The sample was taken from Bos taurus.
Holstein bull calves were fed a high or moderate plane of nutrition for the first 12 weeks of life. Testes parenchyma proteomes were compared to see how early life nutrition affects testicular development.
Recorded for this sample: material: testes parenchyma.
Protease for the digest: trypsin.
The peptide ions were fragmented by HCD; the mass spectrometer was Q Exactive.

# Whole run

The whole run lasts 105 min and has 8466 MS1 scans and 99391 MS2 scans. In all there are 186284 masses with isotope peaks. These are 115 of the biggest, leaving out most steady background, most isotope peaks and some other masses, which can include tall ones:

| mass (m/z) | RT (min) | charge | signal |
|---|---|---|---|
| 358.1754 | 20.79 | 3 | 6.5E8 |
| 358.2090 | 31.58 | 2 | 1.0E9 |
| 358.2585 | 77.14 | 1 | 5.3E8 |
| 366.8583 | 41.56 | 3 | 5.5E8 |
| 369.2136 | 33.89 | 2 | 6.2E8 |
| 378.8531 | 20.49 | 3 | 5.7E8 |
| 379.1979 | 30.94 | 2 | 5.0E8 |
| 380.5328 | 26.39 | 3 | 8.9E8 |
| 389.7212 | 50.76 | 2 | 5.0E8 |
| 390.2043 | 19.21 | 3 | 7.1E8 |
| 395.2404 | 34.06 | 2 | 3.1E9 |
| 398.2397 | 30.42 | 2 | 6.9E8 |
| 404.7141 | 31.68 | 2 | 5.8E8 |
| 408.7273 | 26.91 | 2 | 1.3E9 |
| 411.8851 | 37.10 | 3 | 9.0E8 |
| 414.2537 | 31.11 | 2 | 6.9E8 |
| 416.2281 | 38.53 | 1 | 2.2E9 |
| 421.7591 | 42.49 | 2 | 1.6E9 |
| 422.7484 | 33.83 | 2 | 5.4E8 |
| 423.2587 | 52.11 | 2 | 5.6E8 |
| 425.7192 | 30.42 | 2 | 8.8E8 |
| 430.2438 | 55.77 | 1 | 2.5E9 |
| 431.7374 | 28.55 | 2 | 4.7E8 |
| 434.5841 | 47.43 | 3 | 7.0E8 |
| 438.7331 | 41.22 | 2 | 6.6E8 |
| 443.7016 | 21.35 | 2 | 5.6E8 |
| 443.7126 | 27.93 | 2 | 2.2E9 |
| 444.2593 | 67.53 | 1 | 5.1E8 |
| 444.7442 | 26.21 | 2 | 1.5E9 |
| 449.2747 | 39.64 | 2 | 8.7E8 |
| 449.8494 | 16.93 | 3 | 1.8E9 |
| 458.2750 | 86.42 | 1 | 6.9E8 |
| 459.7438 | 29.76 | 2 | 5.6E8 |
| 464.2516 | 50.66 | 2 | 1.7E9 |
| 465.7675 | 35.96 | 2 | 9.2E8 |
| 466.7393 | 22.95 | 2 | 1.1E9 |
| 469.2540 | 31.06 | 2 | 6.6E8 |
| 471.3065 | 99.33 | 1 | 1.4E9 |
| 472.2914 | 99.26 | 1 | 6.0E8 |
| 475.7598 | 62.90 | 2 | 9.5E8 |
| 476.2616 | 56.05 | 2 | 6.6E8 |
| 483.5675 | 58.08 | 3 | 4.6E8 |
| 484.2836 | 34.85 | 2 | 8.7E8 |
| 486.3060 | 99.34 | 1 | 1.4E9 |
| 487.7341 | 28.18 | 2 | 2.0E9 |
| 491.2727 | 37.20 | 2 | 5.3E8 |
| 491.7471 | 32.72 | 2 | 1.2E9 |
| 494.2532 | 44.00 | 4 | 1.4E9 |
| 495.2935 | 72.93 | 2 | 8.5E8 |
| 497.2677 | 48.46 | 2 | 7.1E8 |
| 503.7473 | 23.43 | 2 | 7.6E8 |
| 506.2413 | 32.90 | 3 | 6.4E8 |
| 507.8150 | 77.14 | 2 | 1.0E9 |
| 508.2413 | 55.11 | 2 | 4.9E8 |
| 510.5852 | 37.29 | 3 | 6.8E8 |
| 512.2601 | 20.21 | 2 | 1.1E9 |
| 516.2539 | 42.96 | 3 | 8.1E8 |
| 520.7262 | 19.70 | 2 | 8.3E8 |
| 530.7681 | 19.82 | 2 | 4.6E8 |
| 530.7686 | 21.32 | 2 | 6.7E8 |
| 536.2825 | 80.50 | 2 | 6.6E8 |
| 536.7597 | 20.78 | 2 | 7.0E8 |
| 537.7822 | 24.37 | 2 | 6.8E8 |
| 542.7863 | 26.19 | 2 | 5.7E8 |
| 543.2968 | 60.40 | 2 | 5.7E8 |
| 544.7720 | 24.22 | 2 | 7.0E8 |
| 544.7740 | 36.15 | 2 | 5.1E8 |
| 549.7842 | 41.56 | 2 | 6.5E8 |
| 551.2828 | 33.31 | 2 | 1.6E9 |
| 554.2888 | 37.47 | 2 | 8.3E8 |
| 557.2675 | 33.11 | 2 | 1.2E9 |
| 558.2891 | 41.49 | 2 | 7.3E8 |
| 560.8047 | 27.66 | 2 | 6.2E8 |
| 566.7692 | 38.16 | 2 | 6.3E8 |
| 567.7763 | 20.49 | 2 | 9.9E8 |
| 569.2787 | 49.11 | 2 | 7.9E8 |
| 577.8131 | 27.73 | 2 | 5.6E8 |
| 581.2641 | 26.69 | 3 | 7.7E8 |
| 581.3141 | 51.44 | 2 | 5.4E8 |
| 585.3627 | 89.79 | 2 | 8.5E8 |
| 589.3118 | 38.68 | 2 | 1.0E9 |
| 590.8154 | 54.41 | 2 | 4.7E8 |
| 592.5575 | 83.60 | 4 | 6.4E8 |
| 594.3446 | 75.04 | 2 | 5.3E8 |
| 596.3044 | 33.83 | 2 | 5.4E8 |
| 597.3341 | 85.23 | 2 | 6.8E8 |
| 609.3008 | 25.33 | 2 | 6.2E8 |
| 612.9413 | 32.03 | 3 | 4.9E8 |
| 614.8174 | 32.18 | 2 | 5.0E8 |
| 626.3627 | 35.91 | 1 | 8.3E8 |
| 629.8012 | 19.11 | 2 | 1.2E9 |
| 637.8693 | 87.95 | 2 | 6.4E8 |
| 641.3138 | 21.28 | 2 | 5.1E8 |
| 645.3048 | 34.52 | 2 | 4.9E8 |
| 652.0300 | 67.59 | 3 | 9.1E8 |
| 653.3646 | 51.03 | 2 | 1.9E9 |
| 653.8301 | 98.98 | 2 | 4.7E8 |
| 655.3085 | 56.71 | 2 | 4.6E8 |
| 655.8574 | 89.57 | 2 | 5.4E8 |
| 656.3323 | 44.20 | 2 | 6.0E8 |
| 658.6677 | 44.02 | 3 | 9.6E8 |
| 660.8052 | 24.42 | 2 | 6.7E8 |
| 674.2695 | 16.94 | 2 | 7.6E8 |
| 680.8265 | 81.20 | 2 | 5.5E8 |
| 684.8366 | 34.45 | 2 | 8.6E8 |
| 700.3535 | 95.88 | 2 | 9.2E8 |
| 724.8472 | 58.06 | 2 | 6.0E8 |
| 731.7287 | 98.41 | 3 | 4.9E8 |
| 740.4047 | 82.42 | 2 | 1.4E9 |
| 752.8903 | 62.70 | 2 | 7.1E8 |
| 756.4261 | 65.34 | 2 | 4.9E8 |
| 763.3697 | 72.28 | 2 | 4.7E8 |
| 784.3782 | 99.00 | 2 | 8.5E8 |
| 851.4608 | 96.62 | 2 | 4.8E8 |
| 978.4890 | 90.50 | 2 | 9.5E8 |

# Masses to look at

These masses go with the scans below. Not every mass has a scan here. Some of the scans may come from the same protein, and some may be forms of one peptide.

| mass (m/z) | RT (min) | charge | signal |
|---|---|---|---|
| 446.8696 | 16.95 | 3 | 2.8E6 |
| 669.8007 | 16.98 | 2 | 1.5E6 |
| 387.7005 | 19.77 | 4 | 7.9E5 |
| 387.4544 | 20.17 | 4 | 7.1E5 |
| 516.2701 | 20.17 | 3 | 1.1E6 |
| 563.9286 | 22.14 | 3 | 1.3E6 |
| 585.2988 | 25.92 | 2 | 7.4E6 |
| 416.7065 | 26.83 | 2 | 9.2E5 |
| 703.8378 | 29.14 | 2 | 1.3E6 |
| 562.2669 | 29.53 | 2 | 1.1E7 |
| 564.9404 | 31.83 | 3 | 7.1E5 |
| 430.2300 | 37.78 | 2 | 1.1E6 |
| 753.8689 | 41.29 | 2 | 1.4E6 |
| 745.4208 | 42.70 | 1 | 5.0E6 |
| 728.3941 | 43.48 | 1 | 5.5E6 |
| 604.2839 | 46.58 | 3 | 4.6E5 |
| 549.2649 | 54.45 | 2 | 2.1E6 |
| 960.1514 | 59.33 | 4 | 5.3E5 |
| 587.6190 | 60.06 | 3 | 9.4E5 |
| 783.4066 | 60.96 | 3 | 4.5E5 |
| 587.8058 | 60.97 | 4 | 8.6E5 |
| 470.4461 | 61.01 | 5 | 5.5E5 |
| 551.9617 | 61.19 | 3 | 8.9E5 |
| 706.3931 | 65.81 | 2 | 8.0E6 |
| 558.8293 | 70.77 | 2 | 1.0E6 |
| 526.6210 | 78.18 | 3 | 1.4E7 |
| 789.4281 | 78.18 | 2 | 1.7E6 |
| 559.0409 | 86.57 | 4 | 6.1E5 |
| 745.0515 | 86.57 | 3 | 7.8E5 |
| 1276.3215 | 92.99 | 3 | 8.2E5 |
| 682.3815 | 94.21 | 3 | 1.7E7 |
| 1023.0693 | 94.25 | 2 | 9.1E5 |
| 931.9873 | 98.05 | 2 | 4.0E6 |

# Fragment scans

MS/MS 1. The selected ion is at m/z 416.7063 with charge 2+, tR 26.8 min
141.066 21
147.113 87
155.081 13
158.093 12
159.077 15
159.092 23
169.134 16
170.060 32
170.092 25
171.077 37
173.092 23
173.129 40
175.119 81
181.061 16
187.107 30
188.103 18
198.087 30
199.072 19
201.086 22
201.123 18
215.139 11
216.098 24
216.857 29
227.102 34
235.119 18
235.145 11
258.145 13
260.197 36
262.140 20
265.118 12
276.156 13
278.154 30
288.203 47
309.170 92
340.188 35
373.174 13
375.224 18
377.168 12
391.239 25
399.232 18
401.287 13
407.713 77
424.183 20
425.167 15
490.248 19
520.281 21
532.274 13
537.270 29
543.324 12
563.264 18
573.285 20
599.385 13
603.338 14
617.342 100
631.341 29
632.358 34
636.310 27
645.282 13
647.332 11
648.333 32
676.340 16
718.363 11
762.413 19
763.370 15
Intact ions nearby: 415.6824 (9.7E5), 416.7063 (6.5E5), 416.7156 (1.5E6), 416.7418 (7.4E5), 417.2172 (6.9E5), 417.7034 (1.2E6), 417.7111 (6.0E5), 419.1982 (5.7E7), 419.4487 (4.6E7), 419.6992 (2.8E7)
Interpretation: NDLIDDK (strong, 90%)
Fragment annotation: 147.113: y1, 262.140: y2, 377.168: y3, 490.248: y4, 603.338: y5, 718.363: y6

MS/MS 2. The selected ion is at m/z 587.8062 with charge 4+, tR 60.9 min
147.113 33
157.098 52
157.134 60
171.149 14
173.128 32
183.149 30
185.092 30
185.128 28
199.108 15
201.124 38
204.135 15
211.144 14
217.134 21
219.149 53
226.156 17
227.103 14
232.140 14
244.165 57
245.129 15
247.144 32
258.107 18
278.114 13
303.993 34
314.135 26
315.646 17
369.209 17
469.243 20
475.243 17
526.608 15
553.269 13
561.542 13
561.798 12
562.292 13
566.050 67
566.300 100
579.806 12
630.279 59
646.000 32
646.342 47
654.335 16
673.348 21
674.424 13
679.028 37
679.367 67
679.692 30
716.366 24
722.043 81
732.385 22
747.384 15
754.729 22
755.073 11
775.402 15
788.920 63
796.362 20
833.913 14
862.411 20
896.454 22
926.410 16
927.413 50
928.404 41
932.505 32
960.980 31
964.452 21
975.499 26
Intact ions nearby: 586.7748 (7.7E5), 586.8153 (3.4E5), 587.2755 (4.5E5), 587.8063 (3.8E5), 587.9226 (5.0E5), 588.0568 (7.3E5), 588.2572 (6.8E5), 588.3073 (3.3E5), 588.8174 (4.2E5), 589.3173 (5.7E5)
Interpretation: SPEVLRPFDLQEAEAREHPK (strong, 90%)
Fragment annotation: 147.113: y1, 244.165: y2, 369.209: y6 2+, 469.243: y8 2+, 654.335: y11 2+, 833.913: y14 2+, 646.000: y16 3+, 679.028: y17 3+, 722.043: y18 3+, 566.050: y19 4+, 185.092: b2, 314.135: b3, 226.156: y2-H2O, 975.499: b17-H2O 2+, 157.098: a2, 566.300: y19 4+ isotope, 679.367: y17 3+ isotope

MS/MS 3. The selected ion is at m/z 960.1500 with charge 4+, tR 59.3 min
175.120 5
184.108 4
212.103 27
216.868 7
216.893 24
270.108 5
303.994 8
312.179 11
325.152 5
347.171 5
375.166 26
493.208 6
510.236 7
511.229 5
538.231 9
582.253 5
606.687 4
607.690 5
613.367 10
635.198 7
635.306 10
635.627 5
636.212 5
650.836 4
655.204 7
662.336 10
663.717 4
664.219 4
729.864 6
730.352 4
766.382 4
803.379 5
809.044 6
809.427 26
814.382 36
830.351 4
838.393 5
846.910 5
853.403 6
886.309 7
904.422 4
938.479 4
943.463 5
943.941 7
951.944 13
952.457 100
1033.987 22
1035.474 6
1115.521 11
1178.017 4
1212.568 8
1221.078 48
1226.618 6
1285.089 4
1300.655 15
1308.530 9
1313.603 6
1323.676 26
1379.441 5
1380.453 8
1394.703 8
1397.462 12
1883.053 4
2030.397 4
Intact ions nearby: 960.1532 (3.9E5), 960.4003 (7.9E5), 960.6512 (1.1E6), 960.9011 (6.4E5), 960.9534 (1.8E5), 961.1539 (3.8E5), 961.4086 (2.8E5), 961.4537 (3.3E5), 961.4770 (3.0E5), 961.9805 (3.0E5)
Interpretation: DGPMC(cam)M(ox)M(ox)DNQGGAPNYYPNSFSAPEHQPSALEHR (very weak, 35%); DGPM(ox)C(cam)M(ox)MDNQGGAPNYYPNSFSAPEHQPSALEHR (very weak, 30%); DGPM(ox)C(cam)MM(ox)DNQGGAPNYYPNSFSAPEHQPSALEHR (very weak, 25%)
Localization is not certain.
Fragment annotation, taking the likeliest candidate: 175.120: y1, 312.179: y2, 809.427: y7, 1300.655: y11, 729.864: y13 2+, 846.910: y15 2+, 952.457: y17 2+, 635.306: y17 3+, 1033.987: y18 2+, 1115.521: y19 2+, 1221.078: y21 2+, 814.382: y21 3+, 1285.089: y23 2+, 1313.603: y24 2+, 270.108: b3, 1397.462: b13, 838.393: y15-NH3 2+, 943.463: y17-H2O 2+, 943.941: y17-NH3 2+, 1212.568: y21-NH3 2+, 1379.441: b13-H2O, 1380.453: b13-NH3, 184.108: internal PN-CO, 212.103: internal PN, 375.166: internal PNY, 538.231: internal PNYY

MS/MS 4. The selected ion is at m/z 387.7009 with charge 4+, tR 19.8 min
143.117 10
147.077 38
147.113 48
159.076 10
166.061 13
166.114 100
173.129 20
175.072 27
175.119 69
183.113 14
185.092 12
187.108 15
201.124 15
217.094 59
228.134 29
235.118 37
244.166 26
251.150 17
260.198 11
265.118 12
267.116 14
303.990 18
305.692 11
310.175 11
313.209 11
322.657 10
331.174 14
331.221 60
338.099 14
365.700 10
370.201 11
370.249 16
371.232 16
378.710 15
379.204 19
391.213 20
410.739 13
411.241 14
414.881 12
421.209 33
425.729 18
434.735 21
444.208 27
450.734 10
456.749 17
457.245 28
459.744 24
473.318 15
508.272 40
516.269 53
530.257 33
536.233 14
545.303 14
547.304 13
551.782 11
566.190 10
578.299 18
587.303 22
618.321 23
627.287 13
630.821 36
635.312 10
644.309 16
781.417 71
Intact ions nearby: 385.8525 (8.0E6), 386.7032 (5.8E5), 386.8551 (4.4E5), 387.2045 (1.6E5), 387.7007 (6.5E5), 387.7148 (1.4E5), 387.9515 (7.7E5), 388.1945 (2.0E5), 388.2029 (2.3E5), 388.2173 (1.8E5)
Interpretation: LSSSASPHPHSEALK (very strong, 99%)
Fragment annotation: 147.113: y1, 260.198: y2, 547.304: y5, 781.417: y7, 391.213: y7 2+, 459.744: y8 2+, 508.272: y9 2+, 551.782: y10 2+, 587.303: y11 2+, 630.821: y12 2+, 201.124: b2, 450.734: y8-H2O 2+, 578.299: y11-H2O 2+, 183.113: b2-H2O, 173.129: a2, 635.312: internal PHSEAL

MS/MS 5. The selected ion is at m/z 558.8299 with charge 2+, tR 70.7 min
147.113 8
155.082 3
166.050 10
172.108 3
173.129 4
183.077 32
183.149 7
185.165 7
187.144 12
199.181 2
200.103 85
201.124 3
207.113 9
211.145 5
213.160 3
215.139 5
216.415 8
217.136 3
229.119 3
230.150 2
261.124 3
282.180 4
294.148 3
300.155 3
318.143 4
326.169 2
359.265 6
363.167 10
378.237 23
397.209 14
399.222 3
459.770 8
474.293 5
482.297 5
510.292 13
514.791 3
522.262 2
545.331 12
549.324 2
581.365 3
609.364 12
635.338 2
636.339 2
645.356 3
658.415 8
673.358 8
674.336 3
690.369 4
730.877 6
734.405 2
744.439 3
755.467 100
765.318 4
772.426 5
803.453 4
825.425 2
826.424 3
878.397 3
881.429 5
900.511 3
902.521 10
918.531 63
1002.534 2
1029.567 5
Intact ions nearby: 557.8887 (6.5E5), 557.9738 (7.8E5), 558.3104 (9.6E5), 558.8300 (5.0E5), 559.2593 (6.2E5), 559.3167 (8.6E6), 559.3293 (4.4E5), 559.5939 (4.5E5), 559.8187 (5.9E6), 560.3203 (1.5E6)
Interpretation: TIVLLDSVEK (strong, 90%)
Fragment annotation: 147.113: y1, 690.369: y6, 803.453: y7, 902.521: y8, 215.139: b2, 187.144: a2
Probable co-eluting peptide: AQYPIADLVK, 2+, precursor 559.32. Ions: 200.103: b2, 359.265: y3, 363.167: b3, 474.293: y4, 545.331: y5, 658.415: y6, 755.467: y7, 918.531: y8

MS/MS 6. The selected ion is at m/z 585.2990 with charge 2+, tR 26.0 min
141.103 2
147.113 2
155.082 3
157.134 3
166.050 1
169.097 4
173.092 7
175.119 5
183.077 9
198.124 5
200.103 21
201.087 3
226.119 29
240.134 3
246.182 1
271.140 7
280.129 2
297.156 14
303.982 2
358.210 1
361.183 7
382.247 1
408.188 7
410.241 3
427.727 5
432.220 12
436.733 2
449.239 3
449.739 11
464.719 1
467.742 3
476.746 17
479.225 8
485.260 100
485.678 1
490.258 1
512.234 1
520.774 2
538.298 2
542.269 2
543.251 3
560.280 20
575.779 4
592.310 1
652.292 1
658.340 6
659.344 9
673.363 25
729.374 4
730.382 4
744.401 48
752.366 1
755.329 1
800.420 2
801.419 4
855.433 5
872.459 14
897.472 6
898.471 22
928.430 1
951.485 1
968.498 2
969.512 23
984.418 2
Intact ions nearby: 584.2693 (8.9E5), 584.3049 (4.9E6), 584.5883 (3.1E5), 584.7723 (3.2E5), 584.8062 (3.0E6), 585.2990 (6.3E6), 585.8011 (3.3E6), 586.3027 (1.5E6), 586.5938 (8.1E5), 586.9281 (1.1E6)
Interpretation: EAPQALQAGER (very strong, 99%)
Fragment annotation: 175.119: y1, 361.183: y3, 432.220: y4, 560.280: y5, 673.363: y6, 744.401: y7, 872.459: y8, 436.733: y8 2+, 969.512: y9, 485.260: y9 2+, 520.774: y10 2+, 201.087: b2, 542.269: y5-H2O, 543.251: y5-NH3, 855.433: y8-NH3, 427.727: y8-H2O 2+, 476.746: y9-NH3 2+, 183.077: b2-H2O, 280.129: b3-H2O, 408.188: b4-H2O, 479.225: b5-H2O, 592.310: b6-H2O, 173.092: a2, 141.103: internal AP-CO, 169.097: internal AP, 198.124: internal PQ-CO, 200.103: internal QA, 226.119: internal PQ, 297.156: internal APQ, 410.241: internal PQAL, 538.298: internal PQALQ

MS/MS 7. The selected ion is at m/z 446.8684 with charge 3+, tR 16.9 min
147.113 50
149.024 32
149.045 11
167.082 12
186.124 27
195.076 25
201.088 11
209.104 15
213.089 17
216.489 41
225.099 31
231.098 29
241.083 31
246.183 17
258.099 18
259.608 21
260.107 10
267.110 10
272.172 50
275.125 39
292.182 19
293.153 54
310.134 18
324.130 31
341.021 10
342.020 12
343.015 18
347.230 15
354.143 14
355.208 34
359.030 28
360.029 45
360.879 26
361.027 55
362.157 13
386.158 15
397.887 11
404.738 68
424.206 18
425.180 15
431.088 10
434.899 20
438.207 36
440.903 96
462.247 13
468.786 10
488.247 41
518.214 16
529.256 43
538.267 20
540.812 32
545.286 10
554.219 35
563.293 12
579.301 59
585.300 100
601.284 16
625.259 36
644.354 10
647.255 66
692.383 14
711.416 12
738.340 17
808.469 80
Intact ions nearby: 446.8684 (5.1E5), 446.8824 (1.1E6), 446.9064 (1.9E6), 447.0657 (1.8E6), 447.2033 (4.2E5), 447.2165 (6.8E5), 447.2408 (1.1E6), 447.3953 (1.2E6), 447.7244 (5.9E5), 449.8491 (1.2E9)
Interpretation: SHEAEAEPSEPR (very strong, 99%)
Fragment annotation: 272.172: y2, 488.247: y4, 585.300: y5, 293.153: y5 2+, 225.099: b2, 354.143: b3, 425.180: b4, 554.219: b5, 625.259: b6

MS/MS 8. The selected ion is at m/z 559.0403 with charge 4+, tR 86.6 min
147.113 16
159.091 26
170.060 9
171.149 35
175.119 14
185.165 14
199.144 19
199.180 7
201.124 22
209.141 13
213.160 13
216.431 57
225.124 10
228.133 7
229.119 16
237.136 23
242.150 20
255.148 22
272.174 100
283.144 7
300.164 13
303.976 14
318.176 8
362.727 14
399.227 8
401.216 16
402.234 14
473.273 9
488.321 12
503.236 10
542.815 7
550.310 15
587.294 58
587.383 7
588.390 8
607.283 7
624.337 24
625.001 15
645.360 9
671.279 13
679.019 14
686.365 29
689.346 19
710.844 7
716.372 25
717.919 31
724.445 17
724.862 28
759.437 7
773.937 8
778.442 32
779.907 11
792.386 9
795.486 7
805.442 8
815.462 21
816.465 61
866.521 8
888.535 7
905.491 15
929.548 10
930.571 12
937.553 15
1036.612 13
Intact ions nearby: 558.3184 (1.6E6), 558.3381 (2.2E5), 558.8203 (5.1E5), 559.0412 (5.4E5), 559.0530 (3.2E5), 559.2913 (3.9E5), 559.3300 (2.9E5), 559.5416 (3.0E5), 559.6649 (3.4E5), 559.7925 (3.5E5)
Interpretation: HVTVLLDPHSYDAVVWEPR (very strong, 99%)
Fragment annotation: 175.119: y1, 272.174: y2, 401.216: y3, 587.294: y4, 686.365: y5, 237.136: b2, 778.442: b7, 689.346: b12 2+, 724.862: b13 2+, 255.148: y2-NH3, 209.141: a2, 671.279: internal PHSYDA, 159.091: imm. W
Probable co-eluting peptide: LQAVEVVITHLAPGTK, 3+, precursor 559.33. Ions: 147.113: y1, 242.150: b2, 402.234: y4, 473.273: y5, 937.553: y9, 1036.612: y10

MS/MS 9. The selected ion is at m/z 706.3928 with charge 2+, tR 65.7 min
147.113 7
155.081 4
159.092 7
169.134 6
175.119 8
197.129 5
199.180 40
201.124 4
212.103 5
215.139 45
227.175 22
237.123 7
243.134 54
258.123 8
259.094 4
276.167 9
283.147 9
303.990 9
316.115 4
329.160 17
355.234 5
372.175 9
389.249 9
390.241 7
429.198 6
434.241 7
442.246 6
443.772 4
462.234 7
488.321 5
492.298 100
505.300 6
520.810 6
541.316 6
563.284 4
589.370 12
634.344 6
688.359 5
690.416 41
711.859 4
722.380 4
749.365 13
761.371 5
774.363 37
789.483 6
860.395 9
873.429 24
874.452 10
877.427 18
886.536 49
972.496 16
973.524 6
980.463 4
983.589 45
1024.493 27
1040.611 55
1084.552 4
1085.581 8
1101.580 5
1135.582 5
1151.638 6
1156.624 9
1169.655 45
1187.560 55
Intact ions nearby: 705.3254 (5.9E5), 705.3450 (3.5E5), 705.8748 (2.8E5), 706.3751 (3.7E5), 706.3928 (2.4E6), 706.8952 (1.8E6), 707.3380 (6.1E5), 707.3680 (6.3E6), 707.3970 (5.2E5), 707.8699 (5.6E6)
Interpretation: LEEGPPVTTVLTR (very strong, 99%)
Fragment annotation: 175.119: y1, 276.167: y2, 389.249: y3, 488.321: y4, 589.370: y5, 690.416: y6, 789.483: y7, 886.536: y8, 443.772: y8 2+, 983.589: y9, 492.298: y9 2+, 1040.611: y10, 520.810: y10 2+, 1169.655: y11, 243.134: b2, 372.175: b3, 429.198: b4, 722.380: b7, 1151.638: y11-H2O, 215.139: a2, 155.081: internal GP, 169.134: internal PV-CO, 197.129: internal PV, 201.124: internal VT, 259.094: internal EE, 316.115: internal EEG
Probable co-eluting peptide: GGPVQVLEDQELK, 2+, precursor 706.38. Ions: 147.113: y1, 212.103: b3, 761.371: y6, 874.452: y7, 973.524: y8, 1101.580: y9

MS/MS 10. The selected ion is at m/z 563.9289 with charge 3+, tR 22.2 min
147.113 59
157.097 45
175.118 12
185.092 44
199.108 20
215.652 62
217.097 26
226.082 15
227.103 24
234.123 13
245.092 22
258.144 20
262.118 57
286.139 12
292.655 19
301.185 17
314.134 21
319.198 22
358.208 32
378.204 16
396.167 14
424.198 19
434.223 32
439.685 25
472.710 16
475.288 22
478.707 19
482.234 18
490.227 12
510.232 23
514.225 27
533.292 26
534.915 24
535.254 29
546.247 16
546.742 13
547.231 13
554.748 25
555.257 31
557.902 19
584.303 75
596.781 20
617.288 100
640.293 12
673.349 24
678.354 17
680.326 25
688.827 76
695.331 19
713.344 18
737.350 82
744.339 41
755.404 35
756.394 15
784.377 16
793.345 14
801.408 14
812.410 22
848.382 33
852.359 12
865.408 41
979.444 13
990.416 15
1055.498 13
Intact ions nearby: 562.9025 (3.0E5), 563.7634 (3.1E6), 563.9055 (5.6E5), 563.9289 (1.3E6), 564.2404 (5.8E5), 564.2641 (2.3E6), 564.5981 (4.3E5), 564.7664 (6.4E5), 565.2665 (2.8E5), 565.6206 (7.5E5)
Interpretation: SPEPSHNEVEPEGPGK (very strong, 99%)
Fragment annotation: 147.113: y1, 301.185: y3, 358.208: y4, 584.303: y6, 292.655: y6 2+, 713.344: y7, 812.410: y8, 1055.498: y10, 596.781: y11 2+, 640.293: y12 2+, 688.827: y13 2+, 534.915: y15 3+, 185.092: b2, 314.134: b3, 439.685: b8 2+, 695.331: y7-H2O, 744.339: y14-H2O 2+, 157.097: a2, 286.139: a3, 535.254: y15 3+ isotope
Probable co-eluting peptide: FNQGM(ox)VDTAK, 2+, precursor 563.76. Ions: 262.118: b2, 319.198: y3, 434.223: y4, 533.292: y5, 680.326: y6, 737.350: y7, 865.408: y8, 979.444: y9

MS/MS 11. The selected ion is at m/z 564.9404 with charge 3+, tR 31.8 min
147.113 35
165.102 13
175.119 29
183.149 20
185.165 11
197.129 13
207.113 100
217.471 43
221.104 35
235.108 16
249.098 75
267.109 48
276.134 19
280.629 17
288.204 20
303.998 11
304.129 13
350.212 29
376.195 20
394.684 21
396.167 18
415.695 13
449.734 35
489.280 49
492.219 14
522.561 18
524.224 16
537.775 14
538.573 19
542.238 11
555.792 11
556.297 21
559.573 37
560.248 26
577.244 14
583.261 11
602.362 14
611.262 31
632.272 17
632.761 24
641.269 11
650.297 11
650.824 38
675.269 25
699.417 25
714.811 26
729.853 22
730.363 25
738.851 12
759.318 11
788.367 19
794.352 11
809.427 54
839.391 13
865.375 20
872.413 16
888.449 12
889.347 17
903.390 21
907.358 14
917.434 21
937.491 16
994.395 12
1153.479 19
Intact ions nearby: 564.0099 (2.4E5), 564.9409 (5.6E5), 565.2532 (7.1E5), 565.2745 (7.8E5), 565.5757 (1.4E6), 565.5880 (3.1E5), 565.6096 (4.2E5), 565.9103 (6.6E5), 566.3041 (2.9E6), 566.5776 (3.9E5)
Interpretation: SFSAPEHQPSALEHR (strong, 85%)
Fragment annotation: 175.119: y1, 809.427: y7, 937.491: y8, 537.775: y9 2+, 650.824: y11 2+, 729.853: y13 2+, 235.108: b2, 304.129: b3-H2O, 207.113: a2, 492.219: internal PEHQ

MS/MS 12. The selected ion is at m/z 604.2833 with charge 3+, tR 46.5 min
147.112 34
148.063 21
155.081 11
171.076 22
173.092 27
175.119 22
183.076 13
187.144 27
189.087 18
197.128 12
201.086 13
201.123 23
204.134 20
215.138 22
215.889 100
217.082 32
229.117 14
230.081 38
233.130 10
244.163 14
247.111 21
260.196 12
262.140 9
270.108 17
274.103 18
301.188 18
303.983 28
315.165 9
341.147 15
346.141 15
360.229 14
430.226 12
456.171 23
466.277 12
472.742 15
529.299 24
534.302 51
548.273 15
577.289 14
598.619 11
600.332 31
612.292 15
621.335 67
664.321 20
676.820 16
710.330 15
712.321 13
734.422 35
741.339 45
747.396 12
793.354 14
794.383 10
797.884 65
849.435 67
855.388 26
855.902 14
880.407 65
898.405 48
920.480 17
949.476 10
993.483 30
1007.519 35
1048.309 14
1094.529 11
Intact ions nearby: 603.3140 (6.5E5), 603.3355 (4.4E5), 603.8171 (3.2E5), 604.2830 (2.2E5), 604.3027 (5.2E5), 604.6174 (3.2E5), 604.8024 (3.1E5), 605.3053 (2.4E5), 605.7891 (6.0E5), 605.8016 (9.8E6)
Interpretation: TDLEEEREVTFEEGK (very strong, 99%)
Fragment annotation: 147.112: y1, 204.134: y2, 710.330: y6, 1094.529: y9, 612.292: y10 2+, 676.820: y11 2+, 741.339: y12 2+, 797.884: y13 2+, 855.388: y14 2+, 217.082: b2, 315.165: y3-H2O, 189.087: a2, 598.619: p-NH3 3+
Probable co-eluting peptide: EASADLSPYVR, 2+, precursor 604.30. Ions: 175.119: y1, 201.086: b2, 534.302: y4, 621.335: y5, 734.422: y6, 920.480: y8, 1007.519: y9

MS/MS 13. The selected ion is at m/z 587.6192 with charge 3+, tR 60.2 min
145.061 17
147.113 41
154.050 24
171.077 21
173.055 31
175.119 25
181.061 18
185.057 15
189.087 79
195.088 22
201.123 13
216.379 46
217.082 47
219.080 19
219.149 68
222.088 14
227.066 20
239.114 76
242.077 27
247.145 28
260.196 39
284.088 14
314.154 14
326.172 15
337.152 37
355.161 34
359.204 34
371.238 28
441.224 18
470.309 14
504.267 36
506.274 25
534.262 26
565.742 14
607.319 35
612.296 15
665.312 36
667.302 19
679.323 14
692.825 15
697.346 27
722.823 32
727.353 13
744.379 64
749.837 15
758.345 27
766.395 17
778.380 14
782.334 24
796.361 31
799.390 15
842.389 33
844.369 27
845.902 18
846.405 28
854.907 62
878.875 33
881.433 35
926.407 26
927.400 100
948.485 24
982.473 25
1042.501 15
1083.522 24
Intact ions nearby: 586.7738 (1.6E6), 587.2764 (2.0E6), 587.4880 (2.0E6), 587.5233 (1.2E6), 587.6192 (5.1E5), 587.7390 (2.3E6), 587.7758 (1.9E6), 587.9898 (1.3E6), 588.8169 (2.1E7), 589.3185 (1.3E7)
Interpretation: YGFGLM(ox)QPEHDVPVR (strong, 90%)
Fragment annotation: 175.119: y1, 371.238: y3, 470.309: y4, 948.485: y8, 612.296: y10 2+, 697.346: y12 2+, 799.390: y14 2+, 667.302: b6-H2O

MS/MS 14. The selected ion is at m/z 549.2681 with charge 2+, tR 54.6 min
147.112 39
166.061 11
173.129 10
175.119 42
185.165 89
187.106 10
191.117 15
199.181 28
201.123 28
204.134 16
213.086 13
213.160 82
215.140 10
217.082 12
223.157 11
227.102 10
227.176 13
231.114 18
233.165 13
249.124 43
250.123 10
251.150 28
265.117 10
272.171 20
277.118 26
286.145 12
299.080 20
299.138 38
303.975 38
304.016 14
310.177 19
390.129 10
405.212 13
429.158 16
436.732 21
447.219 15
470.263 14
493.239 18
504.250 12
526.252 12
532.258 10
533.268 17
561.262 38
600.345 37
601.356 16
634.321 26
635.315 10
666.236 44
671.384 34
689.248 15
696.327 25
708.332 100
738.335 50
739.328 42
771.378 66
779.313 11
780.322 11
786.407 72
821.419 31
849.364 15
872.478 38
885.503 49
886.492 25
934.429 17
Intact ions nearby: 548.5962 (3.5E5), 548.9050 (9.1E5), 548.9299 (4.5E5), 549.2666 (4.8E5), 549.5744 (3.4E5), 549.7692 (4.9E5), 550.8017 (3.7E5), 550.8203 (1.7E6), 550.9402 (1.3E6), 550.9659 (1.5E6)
Interpretation: EFIFNNEGK (very strong, 99%)
Fragment annotation: 147.112: y1, 204.134: y2, 447.219: y4, 561.262: y5, 708.332: y6, 821.419: y7, 277.118: b2, 187.106: y2-NH3, 249.124: a2

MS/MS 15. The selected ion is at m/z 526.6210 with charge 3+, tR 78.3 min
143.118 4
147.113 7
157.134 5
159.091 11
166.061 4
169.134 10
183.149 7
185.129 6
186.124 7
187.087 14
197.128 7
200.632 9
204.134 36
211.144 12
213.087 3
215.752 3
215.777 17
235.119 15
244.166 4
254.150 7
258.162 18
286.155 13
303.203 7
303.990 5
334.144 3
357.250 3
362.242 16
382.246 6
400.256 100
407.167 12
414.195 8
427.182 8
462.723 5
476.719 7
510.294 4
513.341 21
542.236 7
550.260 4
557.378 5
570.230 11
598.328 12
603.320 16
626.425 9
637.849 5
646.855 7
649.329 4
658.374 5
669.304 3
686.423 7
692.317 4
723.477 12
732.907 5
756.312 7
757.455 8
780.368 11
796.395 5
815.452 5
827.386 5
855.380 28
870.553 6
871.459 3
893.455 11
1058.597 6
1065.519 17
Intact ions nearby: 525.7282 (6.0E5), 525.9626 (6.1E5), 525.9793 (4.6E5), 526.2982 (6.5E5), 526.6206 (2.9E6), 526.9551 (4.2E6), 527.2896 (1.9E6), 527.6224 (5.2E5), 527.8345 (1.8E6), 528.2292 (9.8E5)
Interpretation: VWPHGDYPLIPVGK (very strong, 99%)
Fragment annotation: 147.113: y1, 204.134: y2, 303.203: y3, 400.256: y4, 200.632: y4 2+, 513.341: y5, 626.425: y6, 723.477: y7, 362.242: y7 2+, 1058.597: y10, 598.328: y11 2+, 646.855: y12 2+, 286.155: b2, 692.317: b6, 855.380: b7, 476.719: b8 2+, 1065.519: b9, 186.124: y2-H2O, 382.246: y4-H2O, 637.849: y12-H2O 2+, 258.162: a2, 827.386: a7, 169.134: internal PV-CO, 183.149: internal PL-CO, 197.128: internal PV, 211.144: internal PL, 235.119: internal PH, 254.150: internal PVG, 407.167: internal PHGD, 570.230: internal PHGDY, 159.091: imm. W

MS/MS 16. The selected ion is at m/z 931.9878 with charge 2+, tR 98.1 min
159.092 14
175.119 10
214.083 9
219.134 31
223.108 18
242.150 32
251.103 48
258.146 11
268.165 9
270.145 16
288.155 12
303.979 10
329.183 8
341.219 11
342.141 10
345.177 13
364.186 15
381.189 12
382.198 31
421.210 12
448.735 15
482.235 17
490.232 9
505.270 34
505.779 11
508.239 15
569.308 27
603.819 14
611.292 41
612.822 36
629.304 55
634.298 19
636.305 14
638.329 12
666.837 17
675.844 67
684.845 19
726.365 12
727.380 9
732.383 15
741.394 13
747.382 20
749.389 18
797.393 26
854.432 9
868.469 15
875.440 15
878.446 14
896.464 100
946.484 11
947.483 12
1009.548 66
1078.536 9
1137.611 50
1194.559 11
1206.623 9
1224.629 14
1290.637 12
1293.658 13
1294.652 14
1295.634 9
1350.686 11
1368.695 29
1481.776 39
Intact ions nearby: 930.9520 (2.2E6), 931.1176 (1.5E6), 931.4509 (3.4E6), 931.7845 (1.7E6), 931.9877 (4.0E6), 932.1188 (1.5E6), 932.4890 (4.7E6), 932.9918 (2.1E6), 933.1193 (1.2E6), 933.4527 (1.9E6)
Interpretation: no reliable match

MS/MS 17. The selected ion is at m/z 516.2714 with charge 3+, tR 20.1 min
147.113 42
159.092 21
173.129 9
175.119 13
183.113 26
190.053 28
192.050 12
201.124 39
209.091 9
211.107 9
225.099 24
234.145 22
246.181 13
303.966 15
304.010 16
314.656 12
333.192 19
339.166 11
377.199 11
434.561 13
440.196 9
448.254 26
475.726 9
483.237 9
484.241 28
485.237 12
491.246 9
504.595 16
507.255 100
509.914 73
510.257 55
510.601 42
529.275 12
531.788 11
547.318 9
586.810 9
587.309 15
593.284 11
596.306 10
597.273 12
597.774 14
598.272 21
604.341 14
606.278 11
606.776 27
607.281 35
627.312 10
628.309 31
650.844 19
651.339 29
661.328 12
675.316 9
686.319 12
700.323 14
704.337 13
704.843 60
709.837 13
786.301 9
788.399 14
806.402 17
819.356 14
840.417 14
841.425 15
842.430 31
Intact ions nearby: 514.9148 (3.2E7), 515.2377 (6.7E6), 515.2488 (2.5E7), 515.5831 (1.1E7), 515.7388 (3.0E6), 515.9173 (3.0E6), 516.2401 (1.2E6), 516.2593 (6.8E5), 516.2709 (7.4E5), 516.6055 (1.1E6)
Interpretation: EVQQHALIHQESK (very strong, 99%)
Fragment annotation: 147.113: y1, 234.145: y2, 491.246: y4, 628.309: y5, 314.656: y5 2+, 531.788: y9 2+, 485.237: b4, 586.810: y10-H2O 2+, 587.309: y10-NH3 2+, 650.844: y11-H2O 2+, 651.339: y11-NH3 2+, 211.107: b2-H2O, 339.166: b3-H2O, 675.316: b6-H2O, 788.399: b7-H2O, 201.124: a2

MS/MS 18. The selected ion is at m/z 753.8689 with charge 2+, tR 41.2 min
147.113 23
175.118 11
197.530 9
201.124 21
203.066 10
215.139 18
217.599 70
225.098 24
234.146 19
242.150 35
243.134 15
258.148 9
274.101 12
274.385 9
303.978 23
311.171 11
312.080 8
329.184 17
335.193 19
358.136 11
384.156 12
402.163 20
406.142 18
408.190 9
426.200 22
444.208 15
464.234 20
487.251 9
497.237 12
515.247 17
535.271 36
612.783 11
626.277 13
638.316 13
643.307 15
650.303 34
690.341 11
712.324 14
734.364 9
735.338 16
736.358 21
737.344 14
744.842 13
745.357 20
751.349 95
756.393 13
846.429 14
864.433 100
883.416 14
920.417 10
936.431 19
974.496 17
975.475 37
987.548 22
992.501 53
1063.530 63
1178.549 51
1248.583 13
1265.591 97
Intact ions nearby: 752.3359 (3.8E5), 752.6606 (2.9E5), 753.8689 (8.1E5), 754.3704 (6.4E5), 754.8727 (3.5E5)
Interpretation: AGISDAQLTDAETSK (very strong, 99%)
Fragment annotation: 147.113: y1, 234.146: y2, 335.193: y3, 464.234: y4, 535.271: y5, 650.303: y6, 751.349: y7, 864.433: y8, 992.501: y9, 1063.530: y10, 1178.549: y11, 1265.591: y12, 242.150: b3, 329.184: b4, 444.208: b5, 515.247: b6, 643.307: b7, 756.393: b8, 846.429: y8-H2O, 974.496: y9-H2O, 975.475: y9-NH3, 311.171: b4-H2O, 426.200: b5-H2O, 497.237: b6-H2O, 626.277: b7-NH3, 487.251: a6, 745.357: p-NH3 2+, 201.124: internal IS, 203.066: internal SD, 215.139: internal LT, 258.148: internal GIS, 402.163: internal SDAQ

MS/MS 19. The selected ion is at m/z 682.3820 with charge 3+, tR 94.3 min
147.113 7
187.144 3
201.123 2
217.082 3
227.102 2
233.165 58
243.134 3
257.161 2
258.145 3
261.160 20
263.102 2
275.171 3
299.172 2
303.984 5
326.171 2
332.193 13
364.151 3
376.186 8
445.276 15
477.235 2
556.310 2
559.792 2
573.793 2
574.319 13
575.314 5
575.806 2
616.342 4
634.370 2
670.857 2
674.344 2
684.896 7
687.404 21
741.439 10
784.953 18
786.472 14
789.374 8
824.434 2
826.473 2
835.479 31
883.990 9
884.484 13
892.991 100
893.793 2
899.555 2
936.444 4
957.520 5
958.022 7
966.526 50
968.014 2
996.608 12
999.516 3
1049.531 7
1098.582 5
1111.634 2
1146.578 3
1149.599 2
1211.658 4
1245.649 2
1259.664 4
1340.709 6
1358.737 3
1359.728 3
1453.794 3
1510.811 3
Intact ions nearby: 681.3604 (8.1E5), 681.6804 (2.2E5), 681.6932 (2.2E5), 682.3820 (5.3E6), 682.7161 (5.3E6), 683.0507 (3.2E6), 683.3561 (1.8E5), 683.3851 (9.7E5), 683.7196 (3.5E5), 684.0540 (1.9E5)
Interpretation: IFDTSLTRDPLVIELGQK (very strong, 99%)
Fragment annotation: 147.113: y1, 275.171: y2, 332.193: y3, 445.276: y4, 574.319: y5, 687.404: y6, 786.472: y7, 899.555: y8, 996.608: y9, 1111.634: y10, 634.370: y11 2+, 684.896: y12 2+, 741.439: y13 2+, 784.953: y14 2+, 835.479: y15 2+, 892.991: y16 2+, 966.526: y17 2+, 261.160: b2, 376.186: b3, 477.235: b4, 1049.531: b9, 1146.578: b10, 573.793: b10 2+, 1259.664: b11, 1358.737: b12, 257.161: y2-H2O, 258.145: y2-NH3, 826.473: y15-H2O 2+, 883.990: y16-H2O 2+, 884.484: y16-NH3 2+, 957.520: y17-H2O 2+, 1340.709: b12-H2O, 1453.794: b13-H2O, 233.165: a2, 201.123: internal SL, 217.082: internal DT, 243.134: internal IE, 263.102: internal FD, 299.172: internal LGQ, 326.171: internal DPL, 364.151: internal FDT, 958.022: y17-H2O 2+ isotope

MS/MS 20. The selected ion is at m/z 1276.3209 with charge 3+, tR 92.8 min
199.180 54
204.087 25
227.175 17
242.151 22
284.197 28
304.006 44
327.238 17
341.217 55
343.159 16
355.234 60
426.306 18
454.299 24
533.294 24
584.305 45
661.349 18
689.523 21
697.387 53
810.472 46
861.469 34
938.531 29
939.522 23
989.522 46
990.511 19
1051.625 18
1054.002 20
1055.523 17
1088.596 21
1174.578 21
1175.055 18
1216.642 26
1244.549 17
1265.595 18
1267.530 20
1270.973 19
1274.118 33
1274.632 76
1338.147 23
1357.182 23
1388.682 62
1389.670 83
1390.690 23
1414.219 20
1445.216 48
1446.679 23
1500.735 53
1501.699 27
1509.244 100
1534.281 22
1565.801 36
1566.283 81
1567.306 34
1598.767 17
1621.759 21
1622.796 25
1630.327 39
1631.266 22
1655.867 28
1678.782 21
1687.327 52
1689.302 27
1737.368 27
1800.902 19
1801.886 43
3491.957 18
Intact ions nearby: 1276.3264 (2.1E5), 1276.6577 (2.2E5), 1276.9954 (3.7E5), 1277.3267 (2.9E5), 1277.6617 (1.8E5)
Interpretation: IIGAVDQIQLTQAQLEERQAEM(ox)EGAVQSIQGELSK (very strong, 99%)
Fragment annotation: 533.294: y5, 661.349: y6, 861.469: y8, 989.522: y9, 1088.596: y10, 1216.642: y12, 1621.759: y15, 1174.578: y21 2+, 1274.118: y23 2+, 1338.147: y24 2+, 1388.682: y25 2+, 1445.216: y26 2+, 1509.244: y27 2+, 1565.801: y28 2+, 1687.327: y30 2+, 1800.902: y33 2+, 227.175: b2, 284.197: b3, 355.234: b4, 454.299: b5, 697.387: b7, 810.472: b8, 938.531: b9, 1051.625: b10, 1265.595: y23-NH3 2+, 1500.735: y27-NH3 2+, 199.180: a2, 327.238: a4, 426.306: a5, 242.151: internal QI, 341.217: internal IGAV, 343.159: internal VDQ

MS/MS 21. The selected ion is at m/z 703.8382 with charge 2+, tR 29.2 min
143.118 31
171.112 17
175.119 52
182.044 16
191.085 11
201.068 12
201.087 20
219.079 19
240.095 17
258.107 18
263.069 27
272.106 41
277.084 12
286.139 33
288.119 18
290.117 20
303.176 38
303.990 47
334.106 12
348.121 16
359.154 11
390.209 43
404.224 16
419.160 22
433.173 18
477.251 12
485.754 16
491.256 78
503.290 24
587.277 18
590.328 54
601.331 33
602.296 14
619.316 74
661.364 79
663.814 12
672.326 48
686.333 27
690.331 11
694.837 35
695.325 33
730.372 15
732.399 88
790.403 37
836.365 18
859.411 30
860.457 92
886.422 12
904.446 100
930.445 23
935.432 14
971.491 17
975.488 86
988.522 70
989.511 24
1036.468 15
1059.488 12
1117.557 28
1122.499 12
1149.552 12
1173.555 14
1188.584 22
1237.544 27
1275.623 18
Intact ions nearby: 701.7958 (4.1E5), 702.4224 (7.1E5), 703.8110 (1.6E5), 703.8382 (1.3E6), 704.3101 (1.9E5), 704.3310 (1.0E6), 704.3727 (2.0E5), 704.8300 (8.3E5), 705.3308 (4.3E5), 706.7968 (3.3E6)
Interpretation: MSAEQQLQSTQR (very strong, 99%)
Fragment annotation: 175.119: y1, 303.176: y2, 404.224: y3, 491.256: y4, 619.316: y5, 732.399: y6, 860.457: y7, 988.522: y8, 1117.557: y9, 1188.584: y10, 1275.623: y11, 219.079: b2, 290.117: b3, 419.160: b4, 971.491: y8-NH3, 485.754: y8-H2O 2+, 201.068: b2-H2O, 272.106: b3-H2O, 191.085: a2, 694.837: p-H2O 2+, 695.325: p-NH3 2+, 201.087: internal AE, 240.095: internal EQ-H2O, 258.107: internal EQ, 288.119: internal SAE
Probable co-eluting peptide: AVDM(ox)ANEASLSGAR, 2+, precursor 704.33. Ions: 171.112: b2, 286.139: b3, 390.209: y4, 433.173: b4, 503.290: y5, 590.328: y6, 661.364: y7, 790.403: y8, 904.446: y9, 975.488: y10, 1237.544: y12

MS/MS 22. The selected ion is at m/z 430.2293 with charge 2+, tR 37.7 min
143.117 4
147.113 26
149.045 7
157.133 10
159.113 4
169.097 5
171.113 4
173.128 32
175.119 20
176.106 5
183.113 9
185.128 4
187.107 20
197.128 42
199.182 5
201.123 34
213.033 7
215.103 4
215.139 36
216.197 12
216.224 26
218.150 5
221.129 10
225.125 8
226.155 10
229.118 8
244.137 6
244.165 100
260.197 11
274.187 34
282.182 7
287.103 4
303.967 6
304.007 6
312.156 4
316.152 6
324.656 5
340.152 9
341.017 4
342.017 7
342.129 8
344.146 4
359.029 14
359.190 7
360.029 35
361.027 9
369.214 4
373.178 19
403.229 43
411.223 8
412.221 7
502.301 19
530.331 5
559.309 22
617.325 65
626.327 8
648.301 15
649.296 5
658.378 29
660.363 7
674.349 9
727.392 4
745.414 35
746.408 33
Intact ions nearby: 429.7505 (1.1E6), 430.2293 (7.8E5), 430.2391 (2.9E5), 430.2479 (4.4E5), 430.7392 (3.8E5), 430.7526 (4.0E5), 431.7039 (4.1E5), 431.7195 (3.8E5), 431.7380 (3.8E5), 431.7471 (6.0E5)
Interpretation: EIDVEVR (strong, 90%)
Fragment annotation: 175.119: y1, 274.187: y2, 403.229: y3, 502.301: y4, 617.325: y5, 225.125: b2-H2O, 340.152: b3-H2O, 215.139: a2, 344.146: internal DVE

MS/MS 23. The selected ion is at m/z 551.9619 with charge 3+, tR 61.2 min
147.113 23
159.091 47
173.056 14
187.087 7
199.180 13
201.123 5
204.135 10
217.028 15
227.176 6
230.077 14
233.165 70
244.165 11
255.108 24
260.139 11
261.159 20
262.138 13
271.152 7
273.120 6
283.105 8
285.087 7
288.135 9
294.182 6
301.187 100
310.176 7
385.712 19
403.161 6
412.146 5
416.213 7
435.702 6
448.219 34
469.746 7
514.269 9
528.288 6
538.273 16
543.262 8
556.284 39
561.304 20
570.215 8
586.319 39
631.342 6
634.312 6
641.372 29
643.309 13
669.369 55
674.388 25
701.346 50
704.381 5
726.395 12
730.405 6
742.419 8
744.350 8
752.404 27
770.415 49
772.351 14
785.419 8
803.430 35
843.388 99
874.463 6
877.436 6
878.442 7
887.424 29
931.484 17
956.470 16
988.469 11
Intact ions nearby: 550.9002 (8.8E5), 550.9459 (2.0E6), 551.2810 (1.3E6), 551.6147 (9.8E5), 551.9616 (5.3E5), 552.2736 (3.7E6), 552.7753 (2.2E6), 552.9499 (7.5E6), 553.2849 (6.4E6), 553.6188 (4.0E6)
Interpretation: LLEQEALLEQQDPK (strong, 90%)
Fragment annotation: 147.113: y1, 244.165: y2, 744.350: y6, 514.269: y13 3+, 227.176: b2, 199.180: a2
Probable co-eluting peptide: NRPTSITWDGLDPGK, 3+, precursor 552.95. Ions: 204.135: y2, 271.152: b2, 301.187: y3, 416.213: y4, 556.284: b5, 586.319: y6, 669.369: b6, 701.346: y7, 770.415: b7, 887.424: y8, 988.469: y9

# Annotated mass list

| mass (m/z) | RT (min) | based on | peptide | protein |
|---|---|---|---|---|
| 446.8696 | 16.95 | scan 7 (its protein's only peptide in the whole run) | SHEAEAEPSEPR | MANBAL (rests on one peptide) |
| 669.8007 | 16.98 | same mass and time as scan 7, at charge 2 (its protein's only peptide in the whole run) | SHEAEAEPSEPR | MANBAL (rests on one peptide) |
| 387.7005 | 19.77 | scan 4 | LSSSASPHPHSEALK | VPS8 |
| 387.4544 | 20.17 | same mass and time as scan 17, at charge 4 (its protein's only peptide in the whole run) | EVQQHALIHQESK | ZFY (or a close relative) (rests on one peptide) |
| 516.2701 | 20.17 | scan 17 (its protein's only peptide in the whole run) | EVQQHALIHQESK | ZFY (or a close relative) (rests on one peptide) |
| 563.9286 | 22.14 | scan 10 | SPEPSHNEVEPEGPGK | TRAF3IP3 |
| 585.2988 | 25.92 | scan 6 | EAPQALQAGER | CLCC1 |
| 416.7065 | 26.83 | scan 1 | NDLIDDK | VPS8 |
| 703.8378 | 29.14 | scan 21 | MSAEQQLQSTQR | TRAF3IP3 |
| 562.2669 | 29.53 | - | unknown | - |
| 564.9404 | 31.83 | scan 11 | SFSAPEHQPSALEHR | CAT |
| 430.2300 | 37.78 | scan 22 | EIDVEVR | PDHA1 |
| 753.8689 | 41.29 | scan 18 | AGISDAQLTDAETSK | WAS |
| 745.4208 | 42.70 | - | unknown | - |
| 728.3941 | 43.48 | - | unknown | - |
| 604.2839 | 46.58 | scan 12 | TDLEEEREVTFEEGK | RAB17 |
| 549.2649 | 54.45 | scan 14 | EFIFNNEGK | FMNL2 |
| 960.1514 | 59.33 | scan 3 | DGPMC(cam)M(ox)M(ox)DNQGGAPNYYPNSFSAPEHQPSALEHR (site uncertain) | CAT |
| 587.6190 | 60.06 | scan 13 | YGFGLM(ox)QPEHDVPVR | PTGIS |
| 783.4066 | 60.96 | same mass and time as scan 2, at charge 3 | SPEVLRPFDLQEAEAREHPK | CLCC1 |
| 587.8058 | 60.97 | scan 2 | SPEVLRPFDLQEAEAREHPK | CLCC1 |
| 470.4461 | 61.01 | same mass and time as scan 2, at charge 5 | SPEVLRPFDLQEAEAREHPK | CLCC1 |
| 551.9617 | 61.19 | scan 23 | LLEQEALLEQQDPK | FMNL2 |
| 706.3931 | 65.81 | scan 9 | LEEGPPVTTVLTR | PDHA1 |
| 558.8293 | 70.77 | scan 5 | TIVLLDSVEK | VPS8 |
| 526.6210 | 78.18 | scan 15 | VWPHGDYPLIPVGK | CAT |
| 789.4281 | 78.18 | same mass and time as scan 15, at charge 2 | VWPHGDYPLIPVGK | CAT |
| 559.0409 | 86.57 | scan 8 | HVTVLLDPHSYDAVVWEPR | PTGIS |
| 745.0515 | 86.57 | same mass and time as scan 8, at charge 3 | HVTVLLDPHSYDAVVWEPR | PTGIS |
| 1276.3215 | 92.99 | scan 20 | IIGAVDQIQLTQAQLEERQAEM(ox)EGAVQSIQGELSK | CAVIN1 |
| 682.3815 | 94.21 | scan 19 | IFDTSLTRDPLVIELGQK | FKBP11 |
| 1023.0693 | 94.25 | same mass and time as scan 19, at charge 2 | IFDTSLTRDPLVIELGQK | FKBP11 |
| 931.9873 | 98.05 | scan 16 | unknown | - |

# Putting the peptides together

- Scans 1, 4 and 5: 3 peptides of Vacuolar protein sorting-associated protein 8 homolog (VPS8, A0A3Q1MA47). These scans cover residues 49-55, 401-410 and 1143-1157 of its 1415 residues.
- Scans 2 and 6: 2 peptides of Chloride channel CLIC-like protein 1 (CLCC1, Q1LZF8). These scans cover residues 369-379 and 438-457 of its 542 residues.
- Scans 3, 11 and 15: 3 peptides of Catalase (CAT, P00432). These scans cover residues 302-315 and 389-422 of its 527 residues.
- Scans 8 and 13: 2 peptides of Prostacyclin synthase (PTGIS, Q29626). These scans cover residues 73-91 and 481-495 of its 500 residues.
- Scans 9 and 22: 2 peptides of Pyruvate dehydrogenase E1 component subunit alpha, somatic form, mitochondrial (PDHA1, A7MB35). These scans cover residues 46-58 and 337-343 of its 390 residues.
- Scans 10 and 21: 2 peptides of TRAF3 interacting protein 3 (TRAF3IP3, F6RMH4). These scans cover residues 409-420 and 559-574 of its 666 residues.
- Scans 14 and 23: 2 peptides of Formin-like protein 2 (FMNL2, A0A3Q1LSX9). These scans cover residues 929-937 and 1003-1016 of its 1095 residues.